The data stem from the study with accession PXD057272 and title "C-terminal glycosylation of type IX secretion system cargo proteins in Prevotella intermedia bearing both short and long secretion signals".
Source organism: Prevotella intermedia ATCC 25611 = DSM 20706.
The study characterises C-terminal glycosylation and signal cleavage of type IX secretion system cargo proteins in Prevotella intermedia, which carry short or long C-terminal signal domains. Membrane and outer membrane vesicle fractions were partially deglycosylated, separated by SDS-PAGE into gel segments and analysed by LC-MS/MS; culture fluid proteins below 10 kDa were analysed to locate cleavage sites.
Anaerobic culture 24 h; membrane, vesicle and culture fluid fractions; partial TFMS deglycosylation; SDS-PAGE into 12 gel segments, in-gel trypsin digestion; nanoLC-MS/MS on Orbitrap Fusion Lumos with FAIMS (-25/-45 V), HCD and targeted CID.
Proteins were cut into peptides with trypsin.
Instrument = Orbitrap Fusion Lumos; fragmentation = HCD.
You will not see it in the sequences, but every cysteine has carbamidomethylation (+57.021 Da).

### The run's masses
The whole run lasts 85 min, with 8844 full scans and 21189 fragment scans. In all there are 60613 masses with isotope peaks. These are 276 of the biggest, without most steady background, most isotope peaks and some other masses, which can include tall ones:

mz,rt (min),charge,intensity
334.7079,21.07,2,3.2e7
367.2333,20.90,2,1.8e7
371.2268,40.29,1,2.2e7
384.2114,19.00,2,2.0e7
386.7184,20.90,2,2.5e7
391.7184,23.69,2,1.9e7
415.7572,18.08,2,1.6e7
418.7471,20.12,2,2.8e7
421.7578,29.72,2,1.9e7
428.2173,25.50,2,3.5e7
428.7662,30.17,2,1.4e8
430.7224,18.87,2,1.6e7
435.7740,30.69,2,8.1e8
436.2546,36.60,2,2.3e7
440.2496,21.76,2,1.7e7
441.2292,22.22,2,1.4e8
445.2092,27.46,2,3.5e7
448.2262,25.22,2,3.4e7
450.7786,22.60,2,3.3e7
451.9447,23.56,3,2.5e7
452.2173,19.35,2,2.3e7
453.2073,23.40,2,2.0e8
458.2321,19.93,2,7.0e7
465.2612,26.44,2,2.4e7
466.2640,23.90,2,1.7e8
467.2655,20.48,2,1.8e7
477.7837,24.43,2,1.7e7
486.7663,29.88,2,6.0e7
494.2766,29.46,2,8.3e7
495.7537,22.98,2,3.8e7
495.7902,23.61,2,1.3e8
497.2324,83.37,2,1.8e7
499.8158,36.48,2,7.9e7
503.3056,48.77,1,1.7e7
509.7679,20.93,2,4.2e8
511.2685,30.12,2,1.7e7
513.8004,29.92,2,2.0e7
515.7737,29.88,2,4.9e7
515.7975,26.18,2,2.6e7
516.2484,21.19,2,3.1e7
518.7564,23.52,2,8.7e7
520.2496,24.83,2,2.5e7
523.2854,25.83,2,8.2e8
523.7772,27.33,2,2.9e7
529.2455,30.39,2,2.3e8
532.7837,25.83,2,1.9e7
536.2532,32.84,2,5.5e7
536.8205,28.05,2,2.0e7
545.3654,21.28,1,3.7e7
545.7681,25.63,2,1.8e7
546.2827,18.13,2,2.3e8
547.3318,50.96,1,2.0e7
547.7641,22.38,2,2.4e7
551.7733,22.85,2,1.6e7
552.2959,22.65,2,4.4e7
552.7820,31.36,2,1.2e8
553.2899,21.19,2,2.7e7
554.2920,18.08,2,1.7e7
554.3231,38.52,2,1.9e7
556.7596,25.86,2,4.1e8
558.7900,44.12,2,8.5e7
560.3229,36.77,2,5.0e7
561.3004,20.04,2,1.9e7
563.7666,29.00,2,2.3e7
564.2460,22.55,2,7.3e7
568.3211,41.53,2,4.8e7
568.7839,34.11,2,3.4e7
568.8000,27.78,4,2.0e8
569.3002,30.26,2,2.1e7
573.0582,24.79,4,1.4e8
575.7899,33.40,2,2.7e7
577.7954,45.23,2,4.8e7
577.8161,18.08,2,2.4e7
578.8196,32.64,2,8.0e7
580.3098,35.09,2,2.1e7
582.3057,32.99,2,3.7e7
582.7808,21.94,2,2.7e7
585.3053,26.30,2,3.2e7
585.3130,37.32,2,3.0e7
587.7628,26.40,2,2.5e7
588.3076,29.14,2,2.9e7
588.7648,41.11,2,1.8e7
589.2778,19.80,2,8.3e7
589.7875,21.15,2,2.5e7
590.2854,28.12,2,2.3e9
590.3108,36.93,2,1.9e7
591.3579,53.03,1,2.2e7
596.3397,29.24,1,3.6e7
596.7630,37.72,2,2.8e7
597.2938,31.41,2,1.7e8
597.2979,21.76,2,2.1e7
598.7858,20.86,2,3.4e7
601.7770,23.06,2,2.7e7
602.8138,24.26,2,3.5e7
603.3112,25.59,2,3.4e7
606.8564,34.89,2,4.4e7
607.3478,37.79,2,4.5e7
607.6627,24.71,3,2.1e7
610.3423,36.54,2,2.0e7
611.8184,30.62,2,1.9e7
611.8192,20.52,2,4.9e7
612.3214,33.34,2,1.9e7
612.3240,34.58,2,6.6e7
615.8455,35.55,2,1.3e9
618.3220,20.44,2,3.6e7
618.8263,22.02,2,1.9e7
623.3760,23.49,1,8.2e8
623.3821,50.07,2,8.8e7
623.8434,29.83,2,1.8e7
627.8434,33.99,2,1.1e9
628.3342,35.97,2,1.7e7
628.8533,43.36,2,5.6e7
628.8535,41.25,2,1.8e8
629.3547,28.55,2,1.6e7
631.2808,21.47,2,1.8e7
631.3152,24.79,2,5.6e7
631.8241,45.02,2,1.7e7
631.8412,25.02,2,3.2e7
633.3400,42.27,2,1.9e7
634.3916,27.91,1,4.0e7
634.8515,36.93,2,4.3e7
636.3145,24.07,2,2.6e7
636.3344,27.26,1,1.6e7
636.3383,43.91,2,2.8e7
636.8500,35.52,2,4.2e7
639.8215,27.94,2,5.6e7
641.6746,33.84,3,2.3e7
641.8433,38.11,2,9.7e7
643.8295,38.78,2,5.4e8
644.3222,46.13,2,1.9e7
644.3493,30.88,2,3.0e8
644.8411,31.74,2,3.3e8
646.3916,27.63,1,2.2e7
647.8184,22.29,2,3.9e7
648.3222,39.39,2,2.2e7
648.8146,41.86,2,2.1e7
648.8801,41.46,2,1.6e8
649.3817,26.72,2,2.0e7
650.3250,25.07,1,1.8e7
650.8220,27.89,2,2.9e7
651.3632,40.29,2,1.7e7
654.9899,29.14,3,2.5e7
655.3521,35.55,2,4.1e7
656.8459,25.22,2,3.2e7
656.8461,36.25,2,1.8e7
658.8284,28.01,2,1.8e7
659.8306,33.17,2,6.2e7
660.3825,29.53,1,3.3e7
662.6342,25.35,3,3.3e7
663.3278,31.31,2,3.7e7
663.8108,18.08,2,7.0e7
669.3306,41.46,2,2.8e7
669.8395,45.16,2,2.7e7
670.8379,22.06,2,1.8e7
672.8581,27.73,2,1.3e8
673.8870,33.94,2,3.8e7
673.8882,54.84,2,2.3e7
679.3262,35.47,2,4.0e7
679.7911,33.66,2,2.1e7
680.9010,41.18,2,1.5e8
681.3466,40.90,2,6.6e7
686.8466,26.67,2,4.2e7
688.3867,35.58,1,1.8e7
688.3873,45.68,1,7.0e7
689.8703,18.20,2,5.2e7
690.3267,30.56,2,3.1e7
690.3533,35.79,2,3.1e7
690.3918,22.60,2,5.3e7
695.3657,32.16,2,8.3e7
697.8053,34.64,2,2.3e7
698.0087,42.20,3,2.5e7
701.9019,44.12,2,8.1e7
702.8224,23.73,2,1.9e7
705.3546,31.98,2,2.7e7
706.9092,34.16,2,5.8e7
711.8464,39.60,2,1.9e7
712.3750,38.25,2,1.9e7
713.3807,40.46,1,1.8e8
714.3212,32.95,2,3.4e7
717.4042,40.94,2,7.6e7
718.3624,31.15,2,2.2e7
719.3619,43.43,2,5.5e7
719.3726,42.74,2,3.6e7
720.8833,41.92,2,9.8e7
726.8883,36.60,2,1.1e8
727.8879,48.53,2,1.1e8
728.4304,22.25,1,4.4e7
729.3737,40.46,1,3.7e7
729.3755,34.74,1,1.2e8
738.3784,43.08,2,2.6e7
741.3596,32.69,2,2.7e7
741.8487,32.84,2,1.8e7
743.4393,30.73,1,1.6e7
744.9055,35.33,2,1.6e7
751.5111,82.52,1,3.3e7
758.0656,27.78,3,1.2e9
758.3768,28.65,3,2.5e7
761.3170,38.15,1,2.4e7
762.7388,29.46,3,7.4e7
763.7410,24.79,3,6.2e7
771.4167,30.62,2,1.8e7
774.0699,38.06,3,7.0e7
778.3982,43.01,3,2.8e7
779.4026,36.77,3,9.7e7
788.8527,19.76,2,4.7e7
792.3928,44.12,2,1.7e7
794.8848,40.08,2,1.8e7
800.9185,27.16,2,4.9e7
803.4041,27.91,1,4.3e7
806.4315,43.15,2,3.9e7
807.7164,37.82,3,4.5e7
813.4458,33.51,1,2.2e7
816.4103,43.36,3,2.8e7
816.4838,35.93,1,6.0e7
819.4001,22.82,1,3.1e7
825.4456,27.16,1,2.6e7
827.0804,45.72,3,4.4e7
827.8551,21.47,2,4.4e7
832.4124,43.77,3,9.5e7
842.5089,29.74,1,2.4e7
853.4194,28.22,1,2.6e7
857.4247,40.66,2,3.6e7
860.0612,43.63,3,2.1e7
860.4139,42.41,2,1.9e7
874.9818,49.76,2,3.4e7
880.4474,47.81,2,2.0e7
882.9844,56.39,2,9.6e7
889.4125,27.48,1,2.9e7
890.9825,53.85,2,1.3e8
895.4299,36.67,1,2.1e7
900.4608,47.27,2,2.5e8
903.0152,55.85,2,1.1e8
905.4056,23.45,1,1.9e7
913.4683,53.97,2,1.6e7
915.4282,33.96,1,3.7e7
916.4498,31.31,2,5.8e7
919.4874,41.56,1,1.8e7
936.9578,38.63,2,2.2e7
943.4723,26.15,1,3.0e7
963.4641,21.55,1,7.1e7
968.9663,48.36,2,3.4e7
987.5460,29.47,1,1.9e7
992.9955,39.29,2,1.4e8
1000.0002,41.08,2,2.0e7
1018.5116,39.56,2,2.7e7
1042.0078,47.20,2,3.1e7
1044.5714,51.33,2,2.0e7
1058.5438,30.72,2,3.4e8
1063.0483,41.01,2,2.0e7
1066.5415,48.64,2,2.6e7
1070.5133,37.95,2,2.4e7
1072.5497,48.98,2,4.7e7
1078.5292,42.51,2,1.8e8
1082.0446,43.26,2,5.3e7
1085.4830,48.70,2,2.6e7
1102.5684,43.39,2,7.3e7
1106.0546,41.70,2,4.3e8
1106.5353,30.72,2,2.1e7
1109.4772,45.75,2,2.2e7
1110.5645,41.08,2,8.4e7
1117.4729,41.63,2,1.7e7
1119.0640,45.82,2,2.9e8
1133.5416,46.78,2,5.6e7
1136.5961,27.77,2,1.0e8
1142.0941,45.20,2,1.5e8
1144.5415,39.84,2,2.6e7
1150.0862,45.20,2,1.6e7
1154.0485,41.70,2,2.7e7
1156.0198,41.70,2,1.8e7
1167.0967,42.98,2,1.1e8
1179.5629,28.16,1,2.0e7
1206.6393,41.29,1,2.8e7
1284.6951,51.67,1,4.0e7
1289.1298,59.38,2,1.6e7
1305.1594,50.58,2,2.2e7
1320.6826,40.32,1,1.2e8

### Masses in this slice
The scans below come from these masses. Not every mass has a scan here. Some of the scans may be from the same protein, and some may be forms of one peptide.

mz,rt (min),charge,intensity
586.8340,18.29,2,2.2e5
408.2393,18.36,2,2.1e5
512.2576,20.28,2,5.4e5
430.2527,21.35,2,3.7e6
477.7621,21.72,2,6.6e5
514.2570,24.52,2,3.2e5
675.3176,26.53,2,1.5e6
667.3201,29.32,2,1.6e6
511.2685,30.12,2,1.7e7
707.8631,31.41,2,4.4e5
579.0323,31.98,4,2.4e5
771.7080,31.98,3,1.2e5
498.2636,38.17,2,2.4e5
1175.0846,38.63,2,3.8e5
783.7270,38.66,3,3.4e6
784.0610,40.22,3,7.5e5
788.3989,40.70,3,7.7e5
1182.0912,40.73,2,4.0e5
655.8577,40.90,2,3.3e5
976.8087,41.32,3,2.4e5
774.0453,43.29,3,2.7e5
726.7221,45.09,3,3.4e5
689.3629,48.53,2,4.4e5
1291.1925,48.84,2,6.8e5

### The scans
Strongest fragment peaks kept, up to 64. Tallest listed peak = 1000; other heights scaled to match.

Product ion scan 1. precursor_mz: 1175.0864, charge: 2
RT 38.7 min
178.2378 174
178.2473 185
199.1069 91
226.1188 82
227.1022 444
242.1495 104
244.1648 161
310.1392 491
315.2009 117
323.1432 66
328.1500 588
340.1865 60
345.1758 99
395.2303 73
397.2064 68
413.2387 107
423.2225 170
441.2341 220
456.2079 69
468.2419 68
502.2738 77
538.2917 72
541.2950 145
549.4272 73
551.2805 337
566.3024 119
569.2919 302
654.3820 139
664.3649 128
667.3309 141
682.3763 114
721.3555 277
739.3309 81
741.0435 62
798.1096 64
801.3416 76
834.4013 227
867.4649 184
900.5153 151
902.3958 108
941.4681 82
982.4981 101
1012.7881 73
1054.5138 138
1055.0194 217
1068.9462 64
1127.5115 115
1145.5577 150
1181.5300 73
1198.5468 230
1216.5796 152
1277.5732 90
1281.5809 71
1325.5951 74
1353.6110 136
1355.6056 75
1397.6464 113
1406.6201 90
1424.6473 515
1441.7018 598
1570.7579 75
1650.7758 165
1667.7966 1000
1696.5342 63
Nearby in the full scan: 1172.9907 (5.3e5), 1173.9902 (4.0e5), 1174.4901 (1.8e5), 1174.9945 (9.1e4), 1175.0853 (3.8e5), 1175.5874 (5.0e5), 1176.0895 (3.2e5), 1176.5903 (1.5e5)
Call: AGIPETLPEPQAYDTSINHAPK
Probability correct: 99%
Alternative assignments: nothing close
Source protein: Urocanate hydratase (hutU, A0A2G8I3V0)
Ions assigned: 199.1069 PE-CO internal; 226.1188 PQ internal; 227.1022 PE internal; 242.1495 b3; 244.1648 y2; 310.1392 PET-H2O internal; 315.2009 y3; 323.1432 NHA internal; 328.1500 PET internal; 340.1865 IPE internal; 397.2064 GIPE internal; 441.2341 IPET internal; 468.2419 b5; 541.2950 a6; 551.2805 b6-H2O; 566.3024 y5; 569.2919 b6; 654.3820 a7; 664.3649 b7-H2O; 667.3309 PETLPE internal; 682.3763 b7; 721.3555 y13++; 834.4013 y15++; 867.4649 y8; 941.4681 y17++; 982.4981 y9; 1054.5138 y19++; 1055.0194 y19++ M+1; 1145.5577 y10; 1441.7018 y13; 1570.7579 y14; 1650.7758 y15-NH3; 1667.7966 y15

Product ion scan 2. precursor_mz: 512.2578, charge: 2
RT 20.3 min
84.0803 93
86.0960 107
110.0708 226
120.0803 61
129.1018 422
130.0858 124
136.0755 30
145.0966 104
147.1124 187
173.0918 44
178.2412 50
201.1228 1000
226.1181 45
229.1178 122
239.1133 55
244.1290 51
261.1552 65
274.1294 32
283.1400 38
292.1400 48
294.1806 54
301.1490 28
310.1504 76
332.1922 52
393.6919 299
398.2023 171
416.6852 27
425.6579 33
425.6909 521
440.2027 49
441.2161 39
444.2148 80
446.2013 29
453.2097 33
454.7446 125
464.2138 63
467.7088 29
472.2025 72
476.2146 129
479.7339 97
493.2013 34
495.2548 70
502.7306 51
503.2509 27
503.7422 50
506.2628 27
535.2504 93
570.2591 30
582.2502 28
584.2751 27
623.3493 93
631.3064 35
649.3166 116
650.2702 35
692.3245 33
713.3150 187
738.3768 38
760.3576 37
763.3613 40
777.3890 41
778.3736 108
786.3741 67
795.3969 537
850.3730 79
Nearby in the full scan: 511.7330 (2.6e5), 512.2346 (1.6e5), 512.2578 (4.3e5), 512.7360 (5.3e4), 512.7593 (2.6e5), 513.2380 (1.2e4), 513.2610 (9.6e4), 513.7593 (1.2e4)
Call: DIGDKYANK
Probability correct: 99%
Alternative assignments: nothing close
Source protein: 5-nitroimidazole antibiotic resistance protein (CTI18_12535, A0A2G8I8E0)
Ions assigned: 84.0803 immonium K-NH3; 86.0960 immonium L/I; 129.1018 y1-H2O; 130.0858 y1-NH3; 136.0755 immonium Y; 147.1124 y1; 201.1228 a2; 229.1178 b2; 244.1290 y2-NH3; 261.1552 y2; 301.1490 GDK internal; 332.1922 y3; 398.2023 y7++; 454.7446 y8++; 464.2138 GDKY internal; 495.2548 y4; 503.2509 precursor-H2O++; 503.7422 precursor-NH3++; 623.3493 y5; 692.3245 b6; 738.3768 y6; 763.3613 b7; 777.3890 y7-H2O; 778.3736 y7-NH3; 795.3969 y7

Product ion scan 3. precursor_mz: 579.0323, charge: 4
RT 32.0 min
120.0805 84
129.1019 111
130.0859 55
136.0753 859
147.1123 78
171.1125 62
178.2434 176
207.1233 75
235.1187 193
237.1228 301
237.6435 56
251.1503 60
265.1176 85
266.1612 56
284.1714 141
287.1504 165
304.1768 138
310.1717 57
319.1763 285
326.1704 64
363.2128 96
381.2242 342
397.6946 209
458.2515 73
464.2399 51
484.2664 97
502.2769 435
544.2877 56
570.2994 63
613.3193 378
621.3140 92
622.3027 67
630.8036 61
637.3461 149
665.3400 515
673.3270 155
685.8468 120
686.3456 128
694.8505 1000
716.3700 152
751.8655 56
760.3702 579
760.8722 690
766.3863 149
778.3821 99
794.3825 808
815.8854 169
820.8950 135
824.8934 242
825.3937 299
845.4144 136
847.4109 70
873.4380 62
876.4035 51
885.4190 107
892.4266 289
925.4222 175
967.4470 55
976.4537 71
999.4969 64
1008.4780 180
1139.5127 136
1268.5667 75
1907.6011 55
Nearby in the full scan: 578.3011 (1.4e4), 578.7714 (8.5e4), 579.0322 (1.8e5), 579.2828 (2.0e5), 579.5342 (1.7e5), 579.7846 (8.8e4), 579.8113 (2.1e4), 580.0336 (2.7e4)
Call: FRPTYEMYARPIDEYPHK
Probability correct: 99%
Alternative assignments: nothing close
Source protein: Urocanate hydratase (hutU, A0A2G8I3V0)
Ions assigned: 120.0805 immonium F; 129.1019 y1-H2O; 130.0859 y1-NH3; 136.0753 immonium Y; 147.1123 y1; 207.1233 PH-CO internal; 235.1187 PH internal; 237.1228 TY-CO internal; 265.1176 TY internal; 266.1612 y2-H2O; 284.1714 y2; 287.1504 b2-NH3; 304.1768 b2; 326.1704 PID internal; 363.2128 y3-H2O; 381.2242 y3; 397.6946 b6++; 484.2664 b4-H2O; 502.2769 b4; 544.2877 y4; 613.3193 y10++; 637.3461 a5; 665.3400 b5; 673.3270 y5; 685.8468 y11-H2O++; 686.3456 y11-H2O++ M+1; 694.8505 y11++; 760.3702 y12++; 760.8722 y12++ M+1; 766.3863 a6; 794.3825 b6; 815.8854 y13-H2O++; 820.8950 b13++; 824.8934 y13++; 825.3937 y13++ M+1; 885.4190 b14++; 925.4222 b7

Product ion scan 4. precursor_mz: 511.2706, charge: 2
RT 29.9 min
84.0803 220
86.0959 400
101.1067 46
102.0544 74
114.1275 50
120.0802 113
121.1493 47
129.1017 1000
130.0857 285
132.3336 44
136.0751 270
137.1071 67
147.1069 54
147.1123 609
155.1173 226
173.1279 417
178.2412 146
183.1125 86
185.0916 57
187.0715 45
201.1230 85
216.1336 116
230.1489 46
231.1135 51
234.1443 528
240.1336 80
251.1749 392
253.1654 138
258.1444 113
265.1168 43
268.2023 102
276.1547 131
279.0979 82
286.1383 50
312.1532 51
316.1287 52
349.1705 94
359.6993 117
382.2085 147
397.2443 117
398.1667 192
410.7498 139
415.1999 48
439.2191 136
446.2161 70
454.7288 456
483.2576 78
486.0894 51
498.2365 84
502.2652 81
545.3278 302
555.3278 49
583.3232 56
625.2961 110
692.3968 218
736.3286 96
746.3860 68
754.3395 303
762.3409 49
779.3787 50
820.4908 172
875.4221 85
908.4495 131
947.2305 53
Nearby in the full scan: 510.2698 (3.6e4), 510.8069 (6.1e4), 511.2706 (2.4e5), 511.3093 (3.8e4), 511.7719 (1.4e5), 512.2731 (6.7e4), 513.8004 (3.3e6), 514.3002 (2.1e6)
Call: not identified

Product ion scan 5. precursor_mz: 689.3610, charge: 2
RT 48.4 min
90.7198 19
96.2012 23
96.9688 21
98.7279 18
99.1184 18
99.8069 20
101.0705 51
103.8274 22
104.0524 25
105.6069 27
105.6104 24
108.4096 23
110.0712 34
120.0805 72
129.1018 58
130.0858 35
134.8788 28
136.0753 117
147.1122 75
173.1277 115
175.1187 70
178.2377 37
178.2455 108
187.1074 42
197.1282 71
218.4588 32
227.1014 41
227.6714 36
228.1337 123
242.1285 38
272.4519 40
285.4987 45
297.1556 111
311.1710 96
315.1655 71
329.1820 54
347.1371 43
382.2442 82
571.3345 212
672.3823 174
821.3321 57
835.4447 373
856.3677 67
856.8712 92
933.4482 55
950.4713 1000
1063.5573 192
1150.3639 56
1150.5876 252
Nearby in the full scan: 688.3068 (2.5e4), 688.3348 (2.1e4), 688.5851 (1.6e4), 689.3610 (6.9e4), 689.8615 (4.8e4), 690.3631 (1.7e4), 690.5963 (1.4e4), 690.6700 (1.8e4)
Call: AGVSLN(+0.98)YTPWLR
Probability correct: 99%
Alternative assignments: nothing close
Source protein: Type IX secretion system protein PorV domain-containing protein (CTM53_03935, A0A2G9IGI5)
Ions assigned: 101.0705 a2; 136.0753 immonium Y; 175.1187 y1; 187.1074 VS internal; 228.1337 b3; 297.1556 b4-H2O; 315.1655 b4; 571.3345 y4; 672.3823 y5; 835.4447 y6; 933.4482 y7-NH3; 950.4713 y7; 1063.5573 y8; 1150.5876 y9

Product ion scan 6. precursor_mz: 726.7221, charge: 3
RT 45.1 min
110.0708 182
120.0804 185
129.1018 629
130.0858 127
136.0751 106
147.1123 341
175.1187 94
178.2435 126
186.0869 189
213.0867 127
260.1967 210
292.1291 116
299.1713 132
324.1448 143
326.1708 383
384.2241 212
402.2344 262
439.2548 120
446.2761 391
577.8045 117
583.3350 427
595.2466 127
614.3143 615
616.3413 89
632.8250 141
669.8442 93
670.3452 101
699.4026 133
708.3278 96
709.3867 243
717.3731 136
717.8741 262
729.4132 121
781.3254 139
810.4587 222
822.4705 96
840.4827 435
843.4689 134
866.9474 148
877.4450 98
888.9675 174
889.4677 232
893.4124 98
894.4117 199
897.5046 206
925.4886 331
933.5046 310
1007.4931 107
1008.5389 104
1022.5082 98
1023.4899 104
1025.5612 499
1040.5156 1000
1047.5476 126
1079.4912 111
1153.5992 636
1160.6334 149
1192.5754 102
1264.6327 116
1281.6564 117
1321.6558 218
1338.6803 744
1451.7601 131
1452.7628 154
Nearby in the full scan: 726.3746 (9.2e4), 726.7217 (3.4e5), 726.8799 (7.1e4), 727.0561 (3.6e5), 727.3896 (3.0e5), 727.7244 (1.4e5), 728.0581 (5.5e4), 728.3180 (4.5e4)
Call: KTATPDIIGQLDDNIHWIK
Probability correct: 99%
Alternative assignments: nothing close
Source protein: Urocanate hydratase (hutU, A0A2G8I3V0)
Ions assigned: 110.0708 immonium H; 129.1018 y1-H2O; 130.0858 y1-NH3; 147.1123 y1; 186.0869 GQ internal; 213.0867 PD internal; 260.1967 y2; 299.1713 IGQ internal; 324.1448 HW internal; 326.1708 PDI internal; 384.2241 b4-H2O; 402.2344 b4; 439.2548 PDII internal; 446.2761 y3; 583.3350 y4; 614.3143 b6; 632.8250 y10-NH3++; 669.8442 y11++; 670.3452 y11++ M+1; 709.3867 b7-H2O; 717.3731 y12-H2O++; 717.8741 y12-NH3++; 810.4587 y6; 822.4705 b8-H2O; 840.4827 b8; 866.9474 b16++; 888.9675 y15++; 889.4677 y15++ M+1; 897.5046 b9; 925.4886 y7; 1008.5389 b10-NH3; 1022.5082 y8-H2O; 1023.4899 y8-NH3; 1025.5612 b10; 1040.5156 y8; 1153.5992 y9; 1264.6327 y10-NH3; 1281.6564 y10; 1321.6558 y11-NH3; 1338.6803 y11; 1451.7601 y12; 1452.7628 y12 M+1

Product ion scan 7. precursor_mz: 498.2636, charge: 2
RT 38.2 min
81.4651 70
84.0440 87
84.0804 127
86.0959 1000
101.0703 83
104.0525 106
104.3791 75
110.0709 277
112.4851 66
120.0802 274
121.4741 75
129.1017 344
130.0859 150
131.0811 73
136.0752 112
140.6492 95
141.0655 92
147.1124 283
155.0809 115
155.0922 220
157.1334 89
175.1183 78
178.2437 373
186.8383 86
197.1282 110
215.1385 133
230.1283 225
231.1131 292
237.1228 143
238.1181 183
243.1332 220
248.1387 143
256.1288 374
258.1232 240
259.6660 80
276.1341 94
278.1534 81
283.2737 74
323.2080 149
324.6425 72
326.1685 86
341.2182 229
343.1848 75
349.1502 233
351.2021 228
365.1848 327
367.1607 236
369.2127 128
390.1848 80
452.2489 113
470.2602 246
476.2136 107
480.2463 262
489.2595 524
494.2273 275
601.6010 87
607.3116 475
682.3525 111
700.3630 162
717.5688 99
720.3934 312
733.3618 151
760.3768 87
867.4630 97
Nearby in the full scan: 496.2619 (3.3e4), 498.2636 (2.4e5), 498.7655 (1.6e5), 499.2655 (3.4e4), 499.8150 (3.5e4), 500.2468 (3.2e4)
Call: QFILESMK
Probability correct: 99%
Alternative assignments: nothing close
Source protein: a variant or close relative of Type I pullulanase (pulA, A0A2D3L7J9)
Ions assigned: 84.0440 immonium E-H2O; 84.0804 immonium K-NH3; 86.0959 immonium L/I; 101.0703 a1; 104.0525 immonium M; 120.0802 immonium F; 129.1017 y1-H2O; 130.0859 y1-NH3; 147.1124 y1; 215.1385 LE-CO internal; 243.1332 LE internal; 248.1387 a2; 258.1232 b2-H2O; 276.1341 b2; 278.1534 y2; 365.1848 y3; 476.2136 y4-H2O; 489.2595 precursor-H2O++; 494.2273 y4; 607.3116 y5; 700.3630 b6-H2O; 720.3934 y6; 867.4630 y7

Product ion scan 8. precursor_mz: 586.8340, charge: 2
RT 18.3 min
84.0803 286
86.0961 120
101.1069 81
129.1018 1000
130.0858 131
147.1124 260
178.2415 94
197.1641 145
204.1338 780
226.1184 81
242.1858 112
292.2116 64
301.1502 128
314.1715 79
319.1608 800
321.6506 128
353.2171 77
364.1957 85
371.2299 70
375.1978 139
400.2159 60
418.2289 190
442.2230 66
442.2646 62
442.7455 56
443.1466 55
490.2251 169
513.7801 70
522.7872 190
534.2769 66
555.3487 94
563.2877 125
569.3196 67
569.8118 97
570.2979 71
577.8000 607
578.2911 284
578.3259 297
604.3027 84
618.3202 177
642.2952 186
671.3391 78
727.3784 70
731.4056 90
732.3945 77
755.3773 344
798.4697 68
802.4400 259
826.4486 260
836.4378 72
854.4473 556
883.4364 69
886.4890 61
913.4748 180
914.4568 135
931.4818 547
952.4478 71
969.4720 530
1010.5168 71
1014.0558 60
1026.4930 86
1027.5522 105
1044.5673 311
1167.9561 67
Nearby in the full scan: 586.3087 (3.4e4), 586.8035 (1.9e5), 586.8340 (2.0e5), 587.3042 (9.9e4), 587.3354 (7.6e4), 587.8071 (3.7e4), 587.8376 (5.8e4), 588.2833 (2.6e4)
Call: KLEALKDNNK
Probability correct: 99%
Alternative assignments: nothing close
Source protein: 5-nitroimidazole antibiotic resistance protein (CTI18_12535, A0A2G8I8E0)
Ions assigned: 84.0803 immonium K-NH3; 86.0961 immonium L/I; 101.1069 a1; 129.1018 y1-H2O; 130.0858 y1-NH3; 147.1124 y1; 242.1858 b2; 301.1502 y5-NH3++; 314.1715 LEA internal; 353.2171 b3-H2O; 371.2299 b3; 375.1978 y3; 442.2646 b4; 490.2251 y4; 513.7801 b9++; 522.7872 y9++; 555.3487 b5; 578.3259 precursor-NH3++; 618.3202 y5; 731.4056 y6; 798.4697 b7; 802.4400 y7; 913.4748 y8-H2O; 914.4568 y8-NH3; 931.4818 y8; 1044.5673 y9

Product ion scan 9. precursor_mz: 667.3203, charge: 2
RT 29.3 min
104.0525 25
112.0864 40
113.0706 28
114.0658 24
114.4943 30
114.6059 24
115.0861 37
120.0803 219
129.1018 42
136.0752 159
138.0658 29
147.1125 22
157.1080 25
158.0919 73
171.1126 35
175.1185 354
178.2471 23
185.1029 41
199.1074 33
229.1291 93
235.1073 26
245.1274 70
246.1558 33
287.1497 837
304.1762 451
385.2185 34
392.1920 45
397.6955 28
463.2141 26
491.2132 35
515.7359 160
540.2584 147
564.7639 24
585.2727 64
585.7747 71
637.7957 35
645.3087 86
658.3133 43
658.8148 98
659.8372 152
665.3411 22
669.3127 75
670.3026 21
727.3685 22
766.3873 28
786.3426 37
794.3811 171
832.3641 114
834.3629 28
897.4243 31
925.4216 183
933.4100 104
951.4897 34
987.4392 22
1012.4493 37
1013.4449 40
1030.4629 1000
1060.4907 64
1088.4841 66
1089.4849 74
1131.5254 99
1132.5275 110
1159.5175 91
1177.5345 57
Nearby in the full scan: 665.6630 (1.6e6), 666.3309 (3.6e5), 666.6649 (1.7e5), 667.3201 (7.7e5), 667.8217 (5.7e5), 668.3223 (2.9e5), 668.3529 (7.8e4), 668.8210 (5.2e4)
Compared with scan 3, this peptide measures about 979.47 Da lighter. Shared peaks include that scan's b2, b5, b6, b6++ and b7.
Call: FRPTYEMYAR
Probability correct: 99%
Alternative assignments: nothing close
Source protein: Urocanate hydratase (hutU, A0A2G8I3V0)
Ions assigned: 104.0525 immonium M; 112.0864 immonium R-NH3; 120.0803 immonium F; 136.0752 immonium Y; 157.1080 y1-H2O; 158.0919 y1-NH3; 171.1126 PT-CO internal; 175.1185 y1; 199.1074 PT internal; 229.1291 y2-NH3; 235.1073 YA internal; 246.1558 y2; 287.1497 b2-NH3; 304.1762 b2; 392.1920 y3-NH3; 397.6955 b6++; 463.2141 b7++; 491.2132 PTYE internal; 515.7359 y8++; 540.2584 y4; 585.2727 y9-NH3++; 585.7747 y9-NH3++ M+1; 658.3133 precursor-H2O++; 665.3411 b5; 766.3873 a6; 794.3811 b6; 832.3641 y6; 897.4243 a7; 925.4216 b7; 933.4100 y7; 1012.4493 y8-H2O; 1013.4449 y8-NH3; 1030.4629 y8; 1060.4907 a8; 1088.4841 b8; 1089.4849 b8 M+1; 1131.5254 a9; 1132.5275 a9 M+1; 1159.5175 b9

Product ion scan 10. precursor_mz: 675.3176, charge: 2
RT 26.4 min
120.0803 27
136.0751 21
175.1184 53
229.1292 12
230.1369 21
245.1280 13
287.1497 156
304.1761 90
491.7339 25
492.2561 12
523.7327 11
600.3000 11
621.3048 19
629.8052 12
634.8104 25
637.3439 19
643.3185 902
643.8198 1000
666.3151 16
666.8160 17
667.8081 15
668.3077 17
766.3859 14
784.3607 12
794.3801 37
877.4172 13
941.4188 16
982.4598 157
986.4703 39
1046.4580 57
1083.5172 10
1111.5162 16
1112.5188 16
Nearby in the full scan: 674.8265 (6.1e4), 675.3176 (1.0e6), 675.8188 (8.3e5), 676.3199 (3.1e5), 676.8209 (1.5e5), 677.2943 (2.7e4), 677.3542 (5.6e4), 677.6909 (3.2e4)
Relative to scan 9, this peptide measures about 15.99 Da heavier. Shared peaks include scan 9's b2, b6 and y1. Moved by the same mass, divided by the ion's charge: that scan's b7 to 941.4188, y8 to 1046.4580, y8++ to 523.7327.
Call: FRPTYEM(+15.99)YAR
Probability correct: 85%
Alternative assignments: nothing close
Source protein: Urocanate hydratase (hutU, A0A2G8I3V0)
Ions assigned: 120.0803 immonium F; 136.0751 immonium Y; 175.1184 y1; 229.1292 y2-NH3; 287.1497 b2-NH3; 304.1761 b2; 491.7339 y8-CH4SO++; 492.2561 y4-CH4SO; 523.7327 y8++; 643.3185 precursor-CH4SO++; 643.8198 precursor-CH4SO++ M+1; 666.3151 precursor-H2O++; 666.8160 precursor-H2O++ M+1; 766.3859 a6; 784.3607 y6-CH4SO; 794.3801 b6; 877.4172 b7-CH4SO; 941.4188 b7; 982.4598 y8-CH4SO; 1046.4580 y8; 1111.5162 b9-CH4SO; 1112.5188 b9-CH4SO M+1

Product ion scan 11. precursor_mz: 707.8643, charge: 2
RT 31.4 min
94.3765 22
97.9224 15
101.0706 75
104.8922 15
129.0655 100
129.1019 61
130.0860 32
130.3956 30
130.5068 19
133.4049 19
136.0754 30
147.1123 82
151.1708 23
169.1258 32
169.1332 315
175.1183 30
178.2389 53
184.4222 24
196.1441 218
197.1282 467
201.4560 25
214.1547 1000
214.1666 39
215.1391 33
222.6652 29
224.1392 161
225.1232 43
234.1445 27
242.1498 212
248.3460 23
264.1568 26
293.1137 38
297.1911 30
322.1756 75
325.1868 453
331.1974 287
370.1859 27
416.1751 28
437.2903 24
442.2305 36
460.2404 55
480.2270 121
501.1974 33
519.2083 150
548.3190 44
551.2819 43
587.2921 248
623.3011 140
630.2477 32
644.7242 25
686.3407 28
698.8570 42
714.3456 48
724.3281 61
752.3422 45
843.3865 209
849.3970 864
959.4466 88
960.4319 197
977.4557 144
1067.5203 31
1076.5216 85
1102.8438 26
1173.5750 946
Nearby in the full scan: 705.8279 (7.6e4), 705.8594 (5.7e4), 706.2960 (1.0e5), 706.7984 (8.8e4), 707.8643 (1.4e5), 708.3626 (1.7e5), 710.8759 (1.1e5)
Call: QIPVQPEYEPSK
Probability correct: 99%
Alternative assignments: nothing close
Source protein: Outer membrane protein beta-barrel domain-containing protein (CUC04_06080, A0A2G9IGV8)
Ions assigned: 101.0706 a1; 129.1019 y1-H2O; 130.0860 y1-NH3; 136.0754 immonium Y; 147.1123 y1; 169.1332 PV-CO internal; 197.1282 PV internal; 214.1547 a2; 224.1392 b2-H2O; 225.1232 b2-NH3; 234.1445 y2; 242.1498 b2; 293.1137 EY internal; 322.1756 b3-NH3; 325.1868 PVQ internal; 331.1974 y3; 442.2305 y4-H2O; 460.2404 y4; 480.2270 y8-H2O++; 519.2083 PEYE internal; 548.3190 b5-H2O; 551.2819 PVQPE internal; 587.2921 y10++; 623.3011 y5; 698.8570 precursor-H2O++; 714.3456 PVQPEY internal; 752.3422 y6; 849.3970 y7; 959.4466 y8-H2O; 960.4319 y8-NH3; 977.4557 y8; 1076.5216 y9; 1173.5750 y10

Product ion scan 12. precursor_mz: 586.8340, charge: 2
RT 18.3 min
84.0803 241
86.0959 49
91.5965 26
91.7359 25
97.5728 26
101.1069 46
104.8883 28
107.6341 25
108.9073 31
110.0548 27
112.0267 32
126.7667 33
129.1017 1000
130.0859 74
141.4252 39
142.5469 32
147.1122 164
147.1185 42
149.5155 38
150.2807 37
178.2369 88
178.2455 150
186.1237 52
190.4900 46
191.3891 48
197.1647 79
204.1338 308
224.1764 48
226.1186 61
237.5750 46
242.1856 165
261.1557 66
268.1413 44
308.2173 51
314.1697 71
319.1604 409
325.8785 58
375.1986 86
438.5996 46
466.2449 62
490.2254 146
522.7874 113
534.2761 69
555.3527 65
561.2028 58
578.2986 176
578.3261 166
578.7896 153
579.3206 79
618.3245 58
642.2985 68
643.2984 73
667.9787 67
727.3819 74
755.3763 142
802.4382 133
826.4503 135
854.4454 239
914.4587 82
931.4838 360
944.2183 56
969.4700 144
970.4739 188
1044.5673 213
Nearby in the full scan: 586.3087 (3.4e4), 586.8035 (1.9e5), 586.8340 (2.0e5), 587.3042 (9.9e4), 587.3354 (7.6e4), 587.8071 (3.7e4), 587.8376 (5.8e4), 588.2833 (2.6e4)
Same precursor as scan 8 and at about the same time. Recurring here: scan 8's y1, y3, y4, y5, y7, y8, y9 and y9++.
Call: KLEALKDNNK
Probability correct: 99%
Alternative assignments: nothing close
Source protein: 5-nitroimidazole antibiotic resistance protein (CTI18_12535, A0A2G8I8E0)
Ions assigned: 84.0803 immonium K-NH3; 86.0959 immonium L/I; 101.1069 a1; 129.1017 y1-H2O; 130.0859 y1-NH3; 147.1122 y1; 224.1764 b2-H2O; 242.1856 b2; 261.1557 y2; 314.1697 LEA internal; 375.1986 y3; 466.2449 y8++; 490.2254 y4; 522.7874 y9++; 555.3527 b5; 578.3261 precursor-NH3++; 618.3245 y5; 802.4382 y7; 914.4587 y8-NH3; 931.4838 y8; 1044.5673 y9

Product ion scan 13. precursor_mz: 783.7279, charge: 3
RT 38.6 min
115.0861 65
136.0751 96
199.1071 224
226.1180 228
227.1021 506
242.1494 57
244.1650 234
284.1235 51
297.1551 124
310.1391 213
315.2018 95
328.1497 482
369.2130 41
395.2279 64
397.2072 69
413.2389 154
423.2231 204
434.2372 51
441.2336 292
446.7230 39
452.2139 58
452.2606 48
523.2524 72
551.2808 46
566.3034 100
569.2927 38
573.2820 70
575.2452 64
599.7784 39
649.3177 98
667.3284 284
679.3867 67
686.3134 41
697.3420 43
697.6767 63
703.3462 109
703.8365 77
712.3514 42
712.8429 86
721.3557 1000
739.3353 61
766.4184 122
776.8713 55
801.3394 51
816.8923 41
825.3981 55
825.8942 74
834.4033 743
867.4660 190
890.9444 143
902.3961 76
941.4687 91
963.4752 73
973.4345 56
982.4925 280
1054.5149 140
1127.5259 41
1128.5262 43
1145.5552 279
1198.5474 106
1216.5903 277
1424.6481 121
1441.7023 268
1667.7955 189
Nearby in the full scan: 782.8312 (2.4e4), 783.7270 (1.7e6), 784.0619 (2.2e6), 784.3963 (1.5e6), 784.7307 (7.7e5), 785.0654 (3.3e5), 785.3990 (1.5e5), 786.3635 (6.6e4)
The same neutral mass as scan 1, in a different charge state and at about the same time. Shared peaks include that scan's y9, y10, y13, y13++, y15, y15++, y17++ and y19++.
Call: AGIPETLPEPQAYDTSINHAPK
Probability correct: 99%
Alternative assignments: nothing close
Source protein: Urocanate hydratase (hutU, A0A2G8I3V0)
Ions assigned: 136.0751 immonium Y; 199.1071 PE-CO internal; 226.1180 PQ internal; 227.1021 PE internal; 242.1494 b3; 244.1650 y2; 297.1551 PQA internal; 310.1391 PET-H2O internal; 315.2018 y3; 328.1497 PET internal; 397.2072 GIPE internal; 434.2372 y8++; 441.2336 IPET internal; 452.2139 PEPQ internal; 452.2606 y4; 523.2524 PEPQA internal; 551.2808 b6-H2O; 566.3034 y5; 569.2927 b6; 573.2820 y10++; 575.2452 PQAYD internal; 667.3284 PETLPE internal; 679.3867 y6; 686.3134 PEPQAY internal; 703.3462 y19+++; 712.3514 y13-H2O++; 712.8429 y13-NH3++; 721.3557 y13++; 766.4184 y7; 776.8713 y14-H2O++; 825.3981 y15-H2O++; 825.8942 y15-NH3++; 834.4033 y15++; 867.4660 y8; 890.9444 y16++; 941.4687 y17++; 982.4925 y9; 1054.5149 y19++; 1128.5262 y10-NH3; 1145.5552 y10; 1216.5903 y11; 1441.7023 y13; 1667.7955 y15

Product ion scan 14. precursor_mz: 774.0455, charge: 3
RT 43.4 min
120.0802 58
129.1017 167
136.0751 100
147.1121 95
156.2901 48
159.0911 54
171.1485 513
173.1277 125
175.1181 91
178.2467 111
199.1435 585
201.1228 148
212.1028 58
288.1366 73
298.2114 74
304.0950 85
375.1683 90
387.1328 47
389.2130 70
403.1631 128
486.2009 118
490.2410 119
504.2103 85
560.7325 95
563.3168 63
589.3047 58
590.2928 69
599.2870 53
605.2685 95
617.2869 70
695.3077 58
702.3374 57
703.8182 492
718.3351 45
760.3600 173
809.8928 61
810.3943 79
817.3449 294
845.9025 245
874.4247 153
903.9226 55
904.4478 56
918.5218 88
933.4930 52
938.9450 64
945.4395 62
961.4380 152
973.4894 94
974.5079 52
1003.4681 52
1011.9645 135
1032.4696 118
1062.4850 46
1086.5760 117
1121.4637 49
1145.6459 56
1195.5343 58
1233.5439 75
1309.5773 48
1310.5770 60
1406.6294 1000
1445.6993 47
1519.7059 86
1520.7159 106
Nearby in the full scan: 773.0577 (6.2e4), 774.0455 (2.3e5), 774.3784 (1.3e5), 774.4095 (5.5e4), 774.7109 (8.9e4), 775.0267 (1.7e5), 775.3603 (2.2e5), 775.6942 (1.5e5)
Call: VVVTN(+0.98)GMVIPNYSKPDDWER
Probability correct: 99%
Alternative assignments: nothing close
Source protein: Urocanate hydratase (hutU, A0A2G8I3V0)
Ions assigned: 136.0751 immonium Y; 159.0911 immonium W; 171.1485 a2; 173.1277 VT-CO internal; 175.1181 y1; 199.1435 b2; 201.1228 VT internal; 212.1028 PN internal; 288.1366 GMV internal; 298.2114 b3; 304.0950 N(+0.98)GM internal; 375.1683 PNY internal; 403.1631 N(+0.98)GMV internal; 490.2410 y3; 590.2928 PNYSK internal; 605.2685 y4; 695.3077 y11-NH3++; 703.8182 y11++; 760.3600 y12++; 809.8928 y13++; 810.3943 y13++ M+1; 817.3449 y6; 903.9226 y15++; 945.4395 y7; 961.4380 y16++; 1011.9645 y17++; 1032.4696 y8; 1195.5343 y9; 1309.5773 y10; 1310.5770 y10 M+1; 1406.6294 y11; 1519.7059 y12; 1520.7159 y12 M+1

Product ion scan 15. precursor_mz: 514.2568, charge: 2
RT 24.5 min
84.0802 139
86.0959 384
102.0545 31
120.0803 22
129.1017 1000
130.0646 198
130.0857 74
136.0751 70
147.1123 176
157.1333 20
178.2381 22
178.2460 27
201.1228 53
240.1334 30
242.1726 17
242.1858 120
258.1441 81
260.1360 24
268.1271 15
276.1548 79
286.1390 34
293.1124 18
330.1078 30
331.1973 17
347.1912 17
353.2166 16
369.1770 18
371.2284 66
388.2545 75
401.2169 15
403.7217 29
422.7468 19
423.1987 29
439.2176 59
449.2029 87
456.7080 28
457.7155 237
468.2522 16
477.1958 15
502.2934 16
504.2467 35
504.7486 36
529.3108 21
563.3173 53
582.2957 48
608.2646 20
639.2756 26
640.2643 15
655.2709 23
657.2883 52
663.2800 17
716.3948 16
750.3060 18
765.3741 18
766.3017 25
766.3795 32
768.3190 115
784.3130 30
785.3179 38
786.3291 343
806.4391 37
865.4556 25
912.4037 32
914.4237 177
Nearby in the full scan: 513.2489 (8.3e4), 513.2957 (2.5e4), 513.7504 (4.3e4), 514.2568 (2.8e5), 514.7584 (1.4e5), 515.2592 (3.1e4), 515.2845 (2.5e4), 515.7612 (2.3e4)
Call: IKEW(+31.99)YEK
Probability correct: 90%
Alternative assignments: nothing close
Source protein: Keratin, type I cytoskeletal 10 (KRT10, P13645, Homo sapiens) (or a close relative), a common contaminant
Ions assigned: 84.0802 immonium K-NH3; 86.0959 immonium L/I; 102.0545 immonium E; 129.1017 y1-H2O; 130.0857 y1-NH3; 136.0751 immonium Y; 147.1123 y1; 242.1858 b2; 258.1441 y2-H2O; 276.1548 y2; 293.1124 YE internal; 353.2166 b3-H2O; 371.2284 b3; 439.2176 y3; 449.2029 y6-NH3++; 457.7155 y6++; 639.2756 y4-H2O; 640.2643 y4-NH3; 657.2883 y4; 768.3190 y5-H2O; 786.3291 y5; 914.4237 y6

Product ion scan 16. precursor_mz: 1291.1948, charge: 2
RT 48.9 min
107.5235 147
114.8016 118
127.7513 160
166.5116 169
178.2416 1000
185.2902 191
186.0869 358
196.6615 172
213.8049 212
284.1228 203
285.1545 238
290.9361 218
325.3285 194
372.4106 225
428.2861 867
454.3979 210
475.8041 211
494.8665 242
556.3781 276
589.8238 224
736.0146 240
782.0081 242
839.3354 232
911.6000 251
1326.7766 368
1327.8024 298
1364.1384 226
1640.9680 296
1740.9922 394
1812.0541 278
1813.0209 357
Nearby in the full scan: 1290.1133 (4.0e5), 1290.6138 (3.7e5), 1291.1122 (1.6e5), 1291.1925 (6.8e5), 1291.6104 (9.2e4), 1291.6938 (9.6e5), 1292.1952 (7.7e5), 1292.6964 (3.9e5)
Call: no reliable match

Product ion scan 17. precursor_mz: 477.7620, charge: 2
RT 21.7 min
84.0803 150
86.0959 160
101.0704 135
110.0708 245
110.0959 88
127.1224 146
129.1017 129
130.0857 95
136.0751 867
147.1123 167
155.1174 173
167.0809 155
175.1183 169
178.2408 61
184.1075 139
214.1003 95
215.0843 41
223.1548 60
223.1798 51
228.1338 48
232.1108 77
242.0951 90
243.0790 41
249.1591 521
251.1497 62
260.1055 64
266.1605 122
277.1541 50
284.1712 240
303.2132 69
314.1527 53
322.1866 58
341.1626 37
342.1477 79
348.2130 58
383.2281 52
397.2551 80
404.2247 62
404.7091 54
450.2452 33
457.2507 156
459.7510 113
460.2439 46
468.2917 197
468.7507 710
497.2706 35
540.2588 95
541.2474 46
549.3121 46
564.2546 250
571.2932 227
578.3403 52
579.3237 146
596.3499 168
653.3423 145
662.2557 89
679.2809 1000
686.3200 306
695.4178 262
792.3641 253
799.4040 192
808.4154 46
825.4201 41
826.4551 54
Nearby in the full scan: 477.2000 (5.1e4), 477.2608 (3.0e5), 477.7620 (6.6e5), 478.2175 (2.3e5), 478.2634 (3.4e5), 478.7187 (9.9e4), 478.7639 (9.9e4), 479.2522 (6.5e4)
Call: QMVQALHK
Probability correct: 99%
Alternative assignments: nothing close
Source protein: Type I pullulanase (pulA, A0A2D3L7J9)
Ions assigned: 84.0803 immonium K-NH3; 86.0959 immonium L/I; 101.0704 a1; 110.0708 immonium H; 129.1017 y1-H2O; 130.0857 y1-NH3; 147.1123 y1; 232.1108 a2; 242.0951 b2-H2O; 243.0790 b2-NH3; 260.1055 b2; 266.1605 y2-H2O; 284.1712 y2; 322.1866 ALH internal; 341.1626 b3-H2O; 342.1477 b3-NH3; 348.2130 y6++; 397.2551 y3; 404.7091 b7++; 450.2452 QALH internal; 468.2917 y4; 540.2588 b5-H2O; 541.2474 b5-NH3; 579.3237 y5-NH3; 596.3499 y5; 653.3423 b6-H2O; 695.4178 y6; 808.4154 b7; 826.4551 y7
Apparently also in the isolation window: YLDCTQR, charge 2, m/z 478.22; its peaks: 175.1183 y1; 277.1541 b2; 404.2247 y3; 564.2546 y4; 679.2809 y5; 792.3641 y6

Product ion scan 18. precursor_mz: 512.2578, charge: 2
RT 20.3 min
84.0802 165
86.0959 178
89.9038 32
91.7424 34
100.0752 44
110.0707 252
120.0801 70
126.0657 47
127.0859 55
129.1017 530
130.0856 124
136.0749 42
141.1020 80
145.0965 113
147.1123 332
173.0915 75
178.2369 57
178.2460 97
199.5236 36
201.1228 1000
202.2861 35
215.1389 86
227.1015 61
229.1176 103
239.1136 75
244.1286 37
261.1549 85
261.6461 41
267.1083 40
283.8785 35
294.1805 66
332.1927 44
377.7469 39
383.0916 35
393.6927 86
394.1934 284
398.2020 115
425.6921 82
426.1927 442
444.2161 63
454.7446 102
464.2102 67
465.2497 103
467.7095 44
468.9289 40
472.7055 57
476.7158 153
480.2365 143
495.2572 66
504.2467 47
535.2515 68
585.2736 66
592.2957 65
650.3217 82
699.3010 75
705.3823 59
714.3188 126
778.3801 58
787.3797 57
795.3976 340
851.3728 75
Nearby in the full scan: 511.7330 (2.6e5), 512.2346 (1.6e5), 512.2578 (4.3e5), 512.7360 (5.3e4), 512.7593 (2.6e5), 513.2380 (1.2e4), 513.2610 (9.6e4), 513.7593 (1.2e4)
The same precursor as scan 2 and at about the same time. Shared peaks include that scan's b2, y1, y2, y3, y4, y7, y7++ and y8++.
Call: DIGDKYANK
Probability correct: 99%
Alternative assignments: nothing close
Source protein: 5-nitroimidazole antibiotic resistance protein (CTI18_12535, A0A2G8I8E0)
Ions assigned: 84.0802 immonium K-NH3; 86.0959 immonium L/I; 129.1017 y1-H2O; 130.0856 y1-NH3; 136.0749 immonium Y; 147.1123 y1; 201.1228 a2; 229.1176 b2; 244.1286 y2-NH3; 261.1549 y2; 332.1927 y3; 398.2020 y7++; 454.7446 y8++; 464.2102 GDKY internal; 495.2572 y4; 795.3976 y7

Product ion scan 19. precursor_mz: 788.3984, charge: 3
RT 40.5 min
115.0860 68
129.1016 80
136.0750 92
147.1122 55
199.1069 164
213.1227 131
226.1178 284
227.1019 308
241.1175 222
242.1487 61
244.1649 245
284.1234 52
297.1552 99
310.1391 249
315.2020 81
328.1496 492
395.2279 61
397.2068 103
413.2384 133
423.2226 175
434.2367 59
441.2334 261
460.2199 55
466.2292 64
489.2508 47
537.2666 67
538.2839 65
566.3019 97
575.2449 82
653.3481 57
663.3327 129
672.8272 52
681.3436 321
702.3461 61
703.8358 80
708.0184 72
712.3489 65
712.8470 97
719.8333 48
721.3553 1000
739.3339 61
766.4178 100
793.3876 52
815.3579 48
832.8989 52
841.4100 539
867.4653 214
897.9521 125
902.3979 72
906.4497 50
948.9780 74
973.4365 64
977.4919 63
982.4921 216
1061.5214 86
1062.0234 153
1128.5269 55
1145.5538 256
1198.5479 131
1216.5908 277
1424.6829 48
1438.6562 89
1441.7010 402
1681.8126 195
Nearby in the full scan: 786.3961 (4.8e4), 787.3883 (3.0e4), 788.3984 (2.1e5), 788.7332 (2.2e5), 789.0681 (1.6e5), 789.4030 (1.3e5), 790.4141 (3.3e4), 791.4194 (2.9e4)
Compared with scan 13, this peptide measures about 14.01 Da heavier. Shared peaks include scan 13's y7, y8, y8++, y9, y10, y11, y13 and y13++. Shifted by that mass, divided by the ion's charge: that scan's y15 to 1681.8126, y15++ to 841.4100, y16++ to 897.9521, y19++ to 1061.5214, y19+++ to 708.0184.
Call: AGIPETLPE(+14.02)PQAYDTSINHAPK
Probability correct: 90%
Alternative assignments: nothing close
Source protein: Urocanate hydratase (hutU, A0A2G8I3V0)
Ions assigned: 129.1016 y1-H2O; 136.0750 immonium Y; 147.1122 y1; 199.1069 PE-CO internal; 213.1227 PE(+14.02)-CO internal; 226.1178 PQ internal; 227.1019 PE internal; 241.1175 PE(+14.02) internal; 242.1487 b3; 244.1649 y2; 297.1552 PQA internal; 310.1391 PET-H2O internal; 315.2020 y3; 328.1496 PET internal; 397.2068 GIPE internal; 434.2367 y8++; 441.2334 IPET internal; 460.2199 PQAY internal; 466.2292 PE(+14.02)PQ internal; 537.2666 PE(+14.02)PQA internal; 538.2839 PETLP internal; 566.3019 y5; 575.2449 PQAYD internal; 672.8272 y12++; 681.3436 PETLPE(+14.02) internal; 708.0184 y19+++; 712.3489 y13-H2O++; 712.8470 y13-NH3++; 721.3553 y13++; 766.4178 y7; 832.8989 y15-NH3++; 841.4100 y15++; 867.4653 y8; 897.9521 y16++; 982.4921 y9; 1061.5214 y19++; 1062.0234 y19++ M+1; 1128.5269 y10-NH3; 1145.5538 y10; 1216.5908 y11; 1424.6829 y13-NH3; 1441.7010 y13; 1681.8126 y15

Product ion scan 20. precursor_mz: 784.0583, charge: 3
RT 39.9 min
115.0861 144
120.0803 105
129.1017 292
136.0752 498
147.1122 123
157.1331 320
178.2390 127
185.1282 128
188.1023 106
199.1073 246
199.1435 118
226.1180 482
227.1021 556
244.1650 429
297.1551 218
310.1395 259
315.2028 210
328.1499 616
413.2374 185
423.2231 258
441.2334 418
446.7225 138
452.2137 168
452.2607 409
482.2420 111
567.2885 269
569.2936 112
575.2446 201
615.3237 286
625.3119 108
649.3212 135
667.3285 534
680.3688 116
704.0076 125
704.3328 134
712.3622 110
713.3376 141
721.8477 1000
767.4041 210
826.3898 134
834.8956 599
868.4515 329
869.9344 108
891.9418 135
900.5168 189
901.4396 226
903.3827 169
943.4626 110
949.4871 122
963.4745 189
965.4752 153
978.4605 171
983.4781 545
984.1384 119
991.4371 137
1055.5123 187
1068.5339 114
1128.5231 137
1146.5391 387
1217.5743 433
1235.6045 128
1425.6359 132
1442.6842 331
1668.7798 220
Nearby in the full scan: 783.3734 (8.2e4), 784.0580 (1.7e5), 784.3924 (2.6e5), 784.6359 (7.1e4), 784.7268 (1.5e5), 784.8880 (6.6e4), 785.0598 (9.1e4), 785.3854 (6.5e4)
Against scan 13, this peptide measures about 0.99 Da heavier. The peaks in common include scan 13's b6, y2, y3 and y4. Shifted by that mass: scan 13's y5 to 567.2885, y6 to 680.3688, y7 to 767.4041, y8 to 868.4515, y9 to 983.4781.
Call: AGIPETLPEPQAYDTSIN(+0.98)HAPK
Probability correct: 98%
Alternative assignments: nothing close
Source protein: Urocanate hydratase (hutU, A0A2G8I3V0)
Ions assigned: 129.1017 y1-H2O; 136.0752 immonium Y; 147.1122 y1; 199.1073 PE-CO internal; 226.1180 PQ internal; 227.1021 PE internal; 244.1650 y2; 297.1551 PQA internal; 310.1395 PET-H2O internal; 315.2028 y3; 328.1499 PET internal; 441.2334 IPET internal; 452.2137 PEPQ internal; 452.2607 y4; 567.2885 y5; 569.2936 b6; 575.2446 PQAYD internal; 667.3285 PETLPE internal; 680.3688 y6; 713.3376 y13-NH3++; 721.8477 y13++; 767.4041 y7; 826.3898 y15-NH3++; 834.8956 y15++; 868.4515 y8; 965.4752 y9-H2O; 983.4781 y9; 1128.5231 y10-H2O; 1146.5391 y10; 1217.5743 y11; 1442.6842 y13; 1668.7798 y15

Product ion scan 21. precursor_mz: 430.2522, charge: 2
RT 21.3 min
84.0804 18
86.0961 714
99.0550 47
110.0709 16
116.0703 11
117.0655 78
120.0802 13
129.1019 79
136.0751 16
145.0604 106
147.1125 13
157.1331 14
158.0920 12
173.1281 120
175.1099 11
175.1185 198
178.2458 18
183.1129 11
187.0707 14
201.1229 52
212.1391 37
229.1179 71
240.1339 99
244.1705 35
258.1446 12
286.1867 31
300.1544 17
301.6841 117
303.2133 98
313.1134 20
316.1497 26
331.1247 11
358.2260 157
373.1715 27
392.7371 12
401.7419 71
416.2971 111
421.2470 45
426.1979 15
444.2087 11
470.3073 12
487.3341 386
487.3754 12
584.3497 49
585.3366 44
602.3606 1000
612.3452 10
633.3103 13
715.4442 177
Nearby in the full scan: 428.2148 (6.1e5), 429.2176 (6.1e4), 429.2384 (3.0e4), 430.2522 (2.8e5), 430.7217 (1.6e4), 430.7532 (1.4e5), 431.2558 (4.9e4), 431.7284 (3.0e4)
Call: GSIDAIKR
Probability correct: 99%
Alternative assignments: nothing close
Source protein: Urocanate hydratase (hutU, A0A2G8I3V0)
Ions assigned: 84.0804 immonium K-NH3; 86.0961 immonium L/I; 117.0655 a2; 145.0604 b2; 158.0920 y1-NH3; 173.1281 SI-CO internal; 175.1185 y1; 183.1129 SI-H2O internal; 187.0707 DA internal; 201.1229 SI internal; 229.1179 ID internal; 240.1339 b3-H2O; 244.1705 y4++; 258.1446 b3; 286.1867 y2-NH3; 300.1544 IDA internal; 301.6841 y5++; 303.2133 y2; 316.1497 SID internal; 358.2260 y6++; 373.1715 b4; 392.7371 y7-H2O++; 401.7419 y7++; 416.2971 y3; 421.2470 precursor-H2O++; 426.1979 b5-H2O; 444.2087 b5; 470.3073 y4-NH3; 487.3341 y4; 584.3497 y5-H2O; 585.3366 y5-NH3; 602.3606 y5; 715.4442 y6

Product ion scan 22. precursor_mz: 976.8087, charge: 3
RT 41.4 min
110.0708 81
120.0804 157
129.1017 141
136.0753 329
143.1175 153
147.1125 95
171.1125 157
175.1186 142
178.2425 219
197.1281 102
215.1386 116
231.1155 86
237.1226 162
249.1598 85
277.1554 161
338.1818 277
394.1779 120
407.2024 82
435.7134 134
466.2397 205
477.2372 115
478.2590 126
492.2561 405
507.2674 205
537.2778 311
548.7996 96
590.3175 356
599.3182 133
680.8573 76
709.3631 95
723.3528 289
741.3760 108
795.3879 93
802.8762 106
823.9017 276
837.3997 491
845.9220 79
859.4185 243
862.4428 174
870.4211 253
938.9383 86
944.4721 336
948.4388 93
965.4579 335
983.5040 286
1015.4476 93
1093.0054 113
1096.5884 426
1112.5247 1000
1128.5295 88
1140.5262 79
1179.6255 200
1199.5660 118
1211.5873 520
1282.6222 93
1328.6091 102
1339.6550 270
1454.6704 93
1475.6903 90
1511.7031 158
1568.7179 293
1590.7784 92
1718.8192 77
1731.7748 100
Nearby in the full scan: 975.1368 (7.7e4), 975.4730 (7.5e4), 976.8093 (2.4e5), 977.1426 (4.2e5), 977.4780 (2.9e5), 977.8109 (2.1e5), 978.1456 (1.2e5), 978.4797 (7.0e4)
Call: AVAQHPHELITYGGN(+0.98)GAVFQNWAQYR
Probability correct: 98%
Alternative assignments: nothing close
Source protein: Urocanate hydratase (hutU, A0A2G8I3V0)
Ions assigned: 110.0708 immonium H; 120.0804 immonium F; 136.0753 immonium Y; 143.1175 a2; 171.1125 b2; 175.1186 y1; 197.1281 IT-H2O internal; 215.1386 IT internal; 338.1818 y2; 435.7134 b8++; 466.2397 y3; 492.2561 b9++; 507.2674 b5; 537.2778 y4; 548.7996 b10++; 590.3175 b11-H2O++; 599.3182 b11++; 680.8573 b12++; 709.3631 b13++; 723.3528 y5; 741.3760 b7; 795.3879 b15++; 823.9017 b16++; 837.3997 y6; 859.4185 b17++; 870.4211 b8; 948.4388 y7-NH3; 965.4579 y7; 983.5040 b9; 1096.5884 b10; 1112.5247 y8; 1179.6255 b11-H2O; 1211.5873 y9; 1282.6222 y10; 1339.6550 y11; 1454.6704 y12; 1511.7031 y13; 1568.7179 y14; 1731.7748 y15

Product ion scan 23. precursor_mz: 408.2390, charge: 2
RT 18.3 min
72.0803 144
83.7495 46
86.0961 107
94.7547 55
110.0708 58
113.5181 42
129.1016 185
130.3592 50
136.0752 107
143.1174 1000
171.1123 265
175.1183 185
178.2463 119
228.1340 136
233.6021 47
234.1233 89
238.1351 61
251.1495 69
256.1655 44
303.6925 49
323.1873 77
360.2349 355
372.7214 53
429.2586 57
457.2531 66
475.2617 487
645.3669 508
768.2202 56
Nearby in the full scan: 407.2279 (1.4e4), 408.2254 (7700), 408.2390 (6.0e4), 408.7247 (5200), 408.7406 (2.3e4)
Call: AVGIN(+0.98)GKR
Probability correct: 99%
Alternative assignments: nothing close
Source protein: Type I pullulanase (pulA, A0A2D3L7J9)
Ions assigned: 72.0803 immonium V; 86.0961 immonium L/I; 143.1174 a2; 171.1123 b2; 175.1183 y1; 228.1340 b3; 238.1351 y4++; 323.1873 y6++; 360.2349 y3; 372.7214 y7++; 457.2531 y4-H2O; 475.2617 y4; 645.3669 y6

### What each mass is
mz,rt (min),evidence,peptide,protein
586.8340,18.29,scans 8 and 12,KLEALKDNNK,5-nitroimidazole antibiotic resistance protein (A0A2G8I8E0)
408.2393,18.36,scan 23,AVGIN(+0.98)GKR,pulA
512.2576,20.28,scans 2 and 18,DIGDKYANK,5-nitroimidazole antibiotic resistance protein (A0A2G8I8E0)
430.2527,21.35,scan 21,GSIDAIKR,hutU
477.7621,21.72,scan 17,QMVQALHK,pulA
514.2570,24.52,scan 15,IKEW(+31.99)YEK,"KRT10 of Homo sapiens (or a close relative), a contaminant"
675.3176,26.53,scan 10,FRPTYEM(+15.99)YAR,hutU
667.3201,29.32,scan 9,FRPTYEMYAR,hutU
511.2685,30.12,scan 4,not assigned,-
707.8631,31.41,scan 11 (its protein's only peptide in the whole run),QIPVQPEYEPSK,Outer membrane protein beta-barrel domain-containing protein (A0A2G9IGV8) (rests on one peptide)
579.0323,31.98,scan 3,FRPTYEMYARPIDEYPHK,hutU
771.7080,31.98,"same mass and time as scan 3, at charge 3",FRPTYEMYARPIDEYPHK,hutU
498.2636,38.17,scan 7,QFILESMK,a variant or close relative of pulA
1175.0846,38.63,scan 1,AGIPETLPEPQAYDTSINHAPK,hutU
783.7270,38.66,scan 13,AGIPETLPEPQAYDTSINHAPK,hutU
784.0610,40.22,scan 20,AGIPETLPEPQAYDTSIN(+0.98)HAPK,hutU
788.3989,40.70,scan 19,AGIPETLPE(+14.02)PQAYDTSINHAPK,hutU
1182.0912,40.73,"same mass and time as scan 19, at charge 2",AGIPETLPE(+14.02)PQAYDTSINHAPK,hutU
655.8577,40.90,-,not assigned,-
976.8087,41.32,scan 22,AVAQHPHELITYGGN(+0.98)GAVFQNWAQYR,hutU
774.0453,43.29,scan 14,VVVTN(+0.98)GMVIPNYSKPDDWER,hutU
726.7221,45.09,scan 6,KTATPDIIGQLDDNIHWIK,hutU
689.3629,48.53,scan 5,AGVSLN(+0.98)YTPWLR,Type IX secretion system protein PorV domain-containing protein (A0A2G9IGI5)
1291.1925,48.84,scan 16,not assigned,-

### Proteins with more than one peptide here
- Scans 1, 3, 6, 9, 10, 13, 14, 19, 20, 21 and 22: 7 peptides of Urocanate hydratase (hutU, A0A2G8I3V0). These scans cover residues 12-33, 81-98, 116-141, 176-195, 469-487 and 632-639 of its 665 residues.
- Scans 2, 8, 12 and 18: 2 peptides of 5-nitroimidazole antibiotic resistance protein (CTI18_12535, A0A2G8I8E0). These scans cover residues 65-74 and 129-137 of its 164 residues.
- Scans 7, 17 and 23: 3 peptides of Type I pullulanase (pulA, A0A2D3L7J9) or of its close relatives.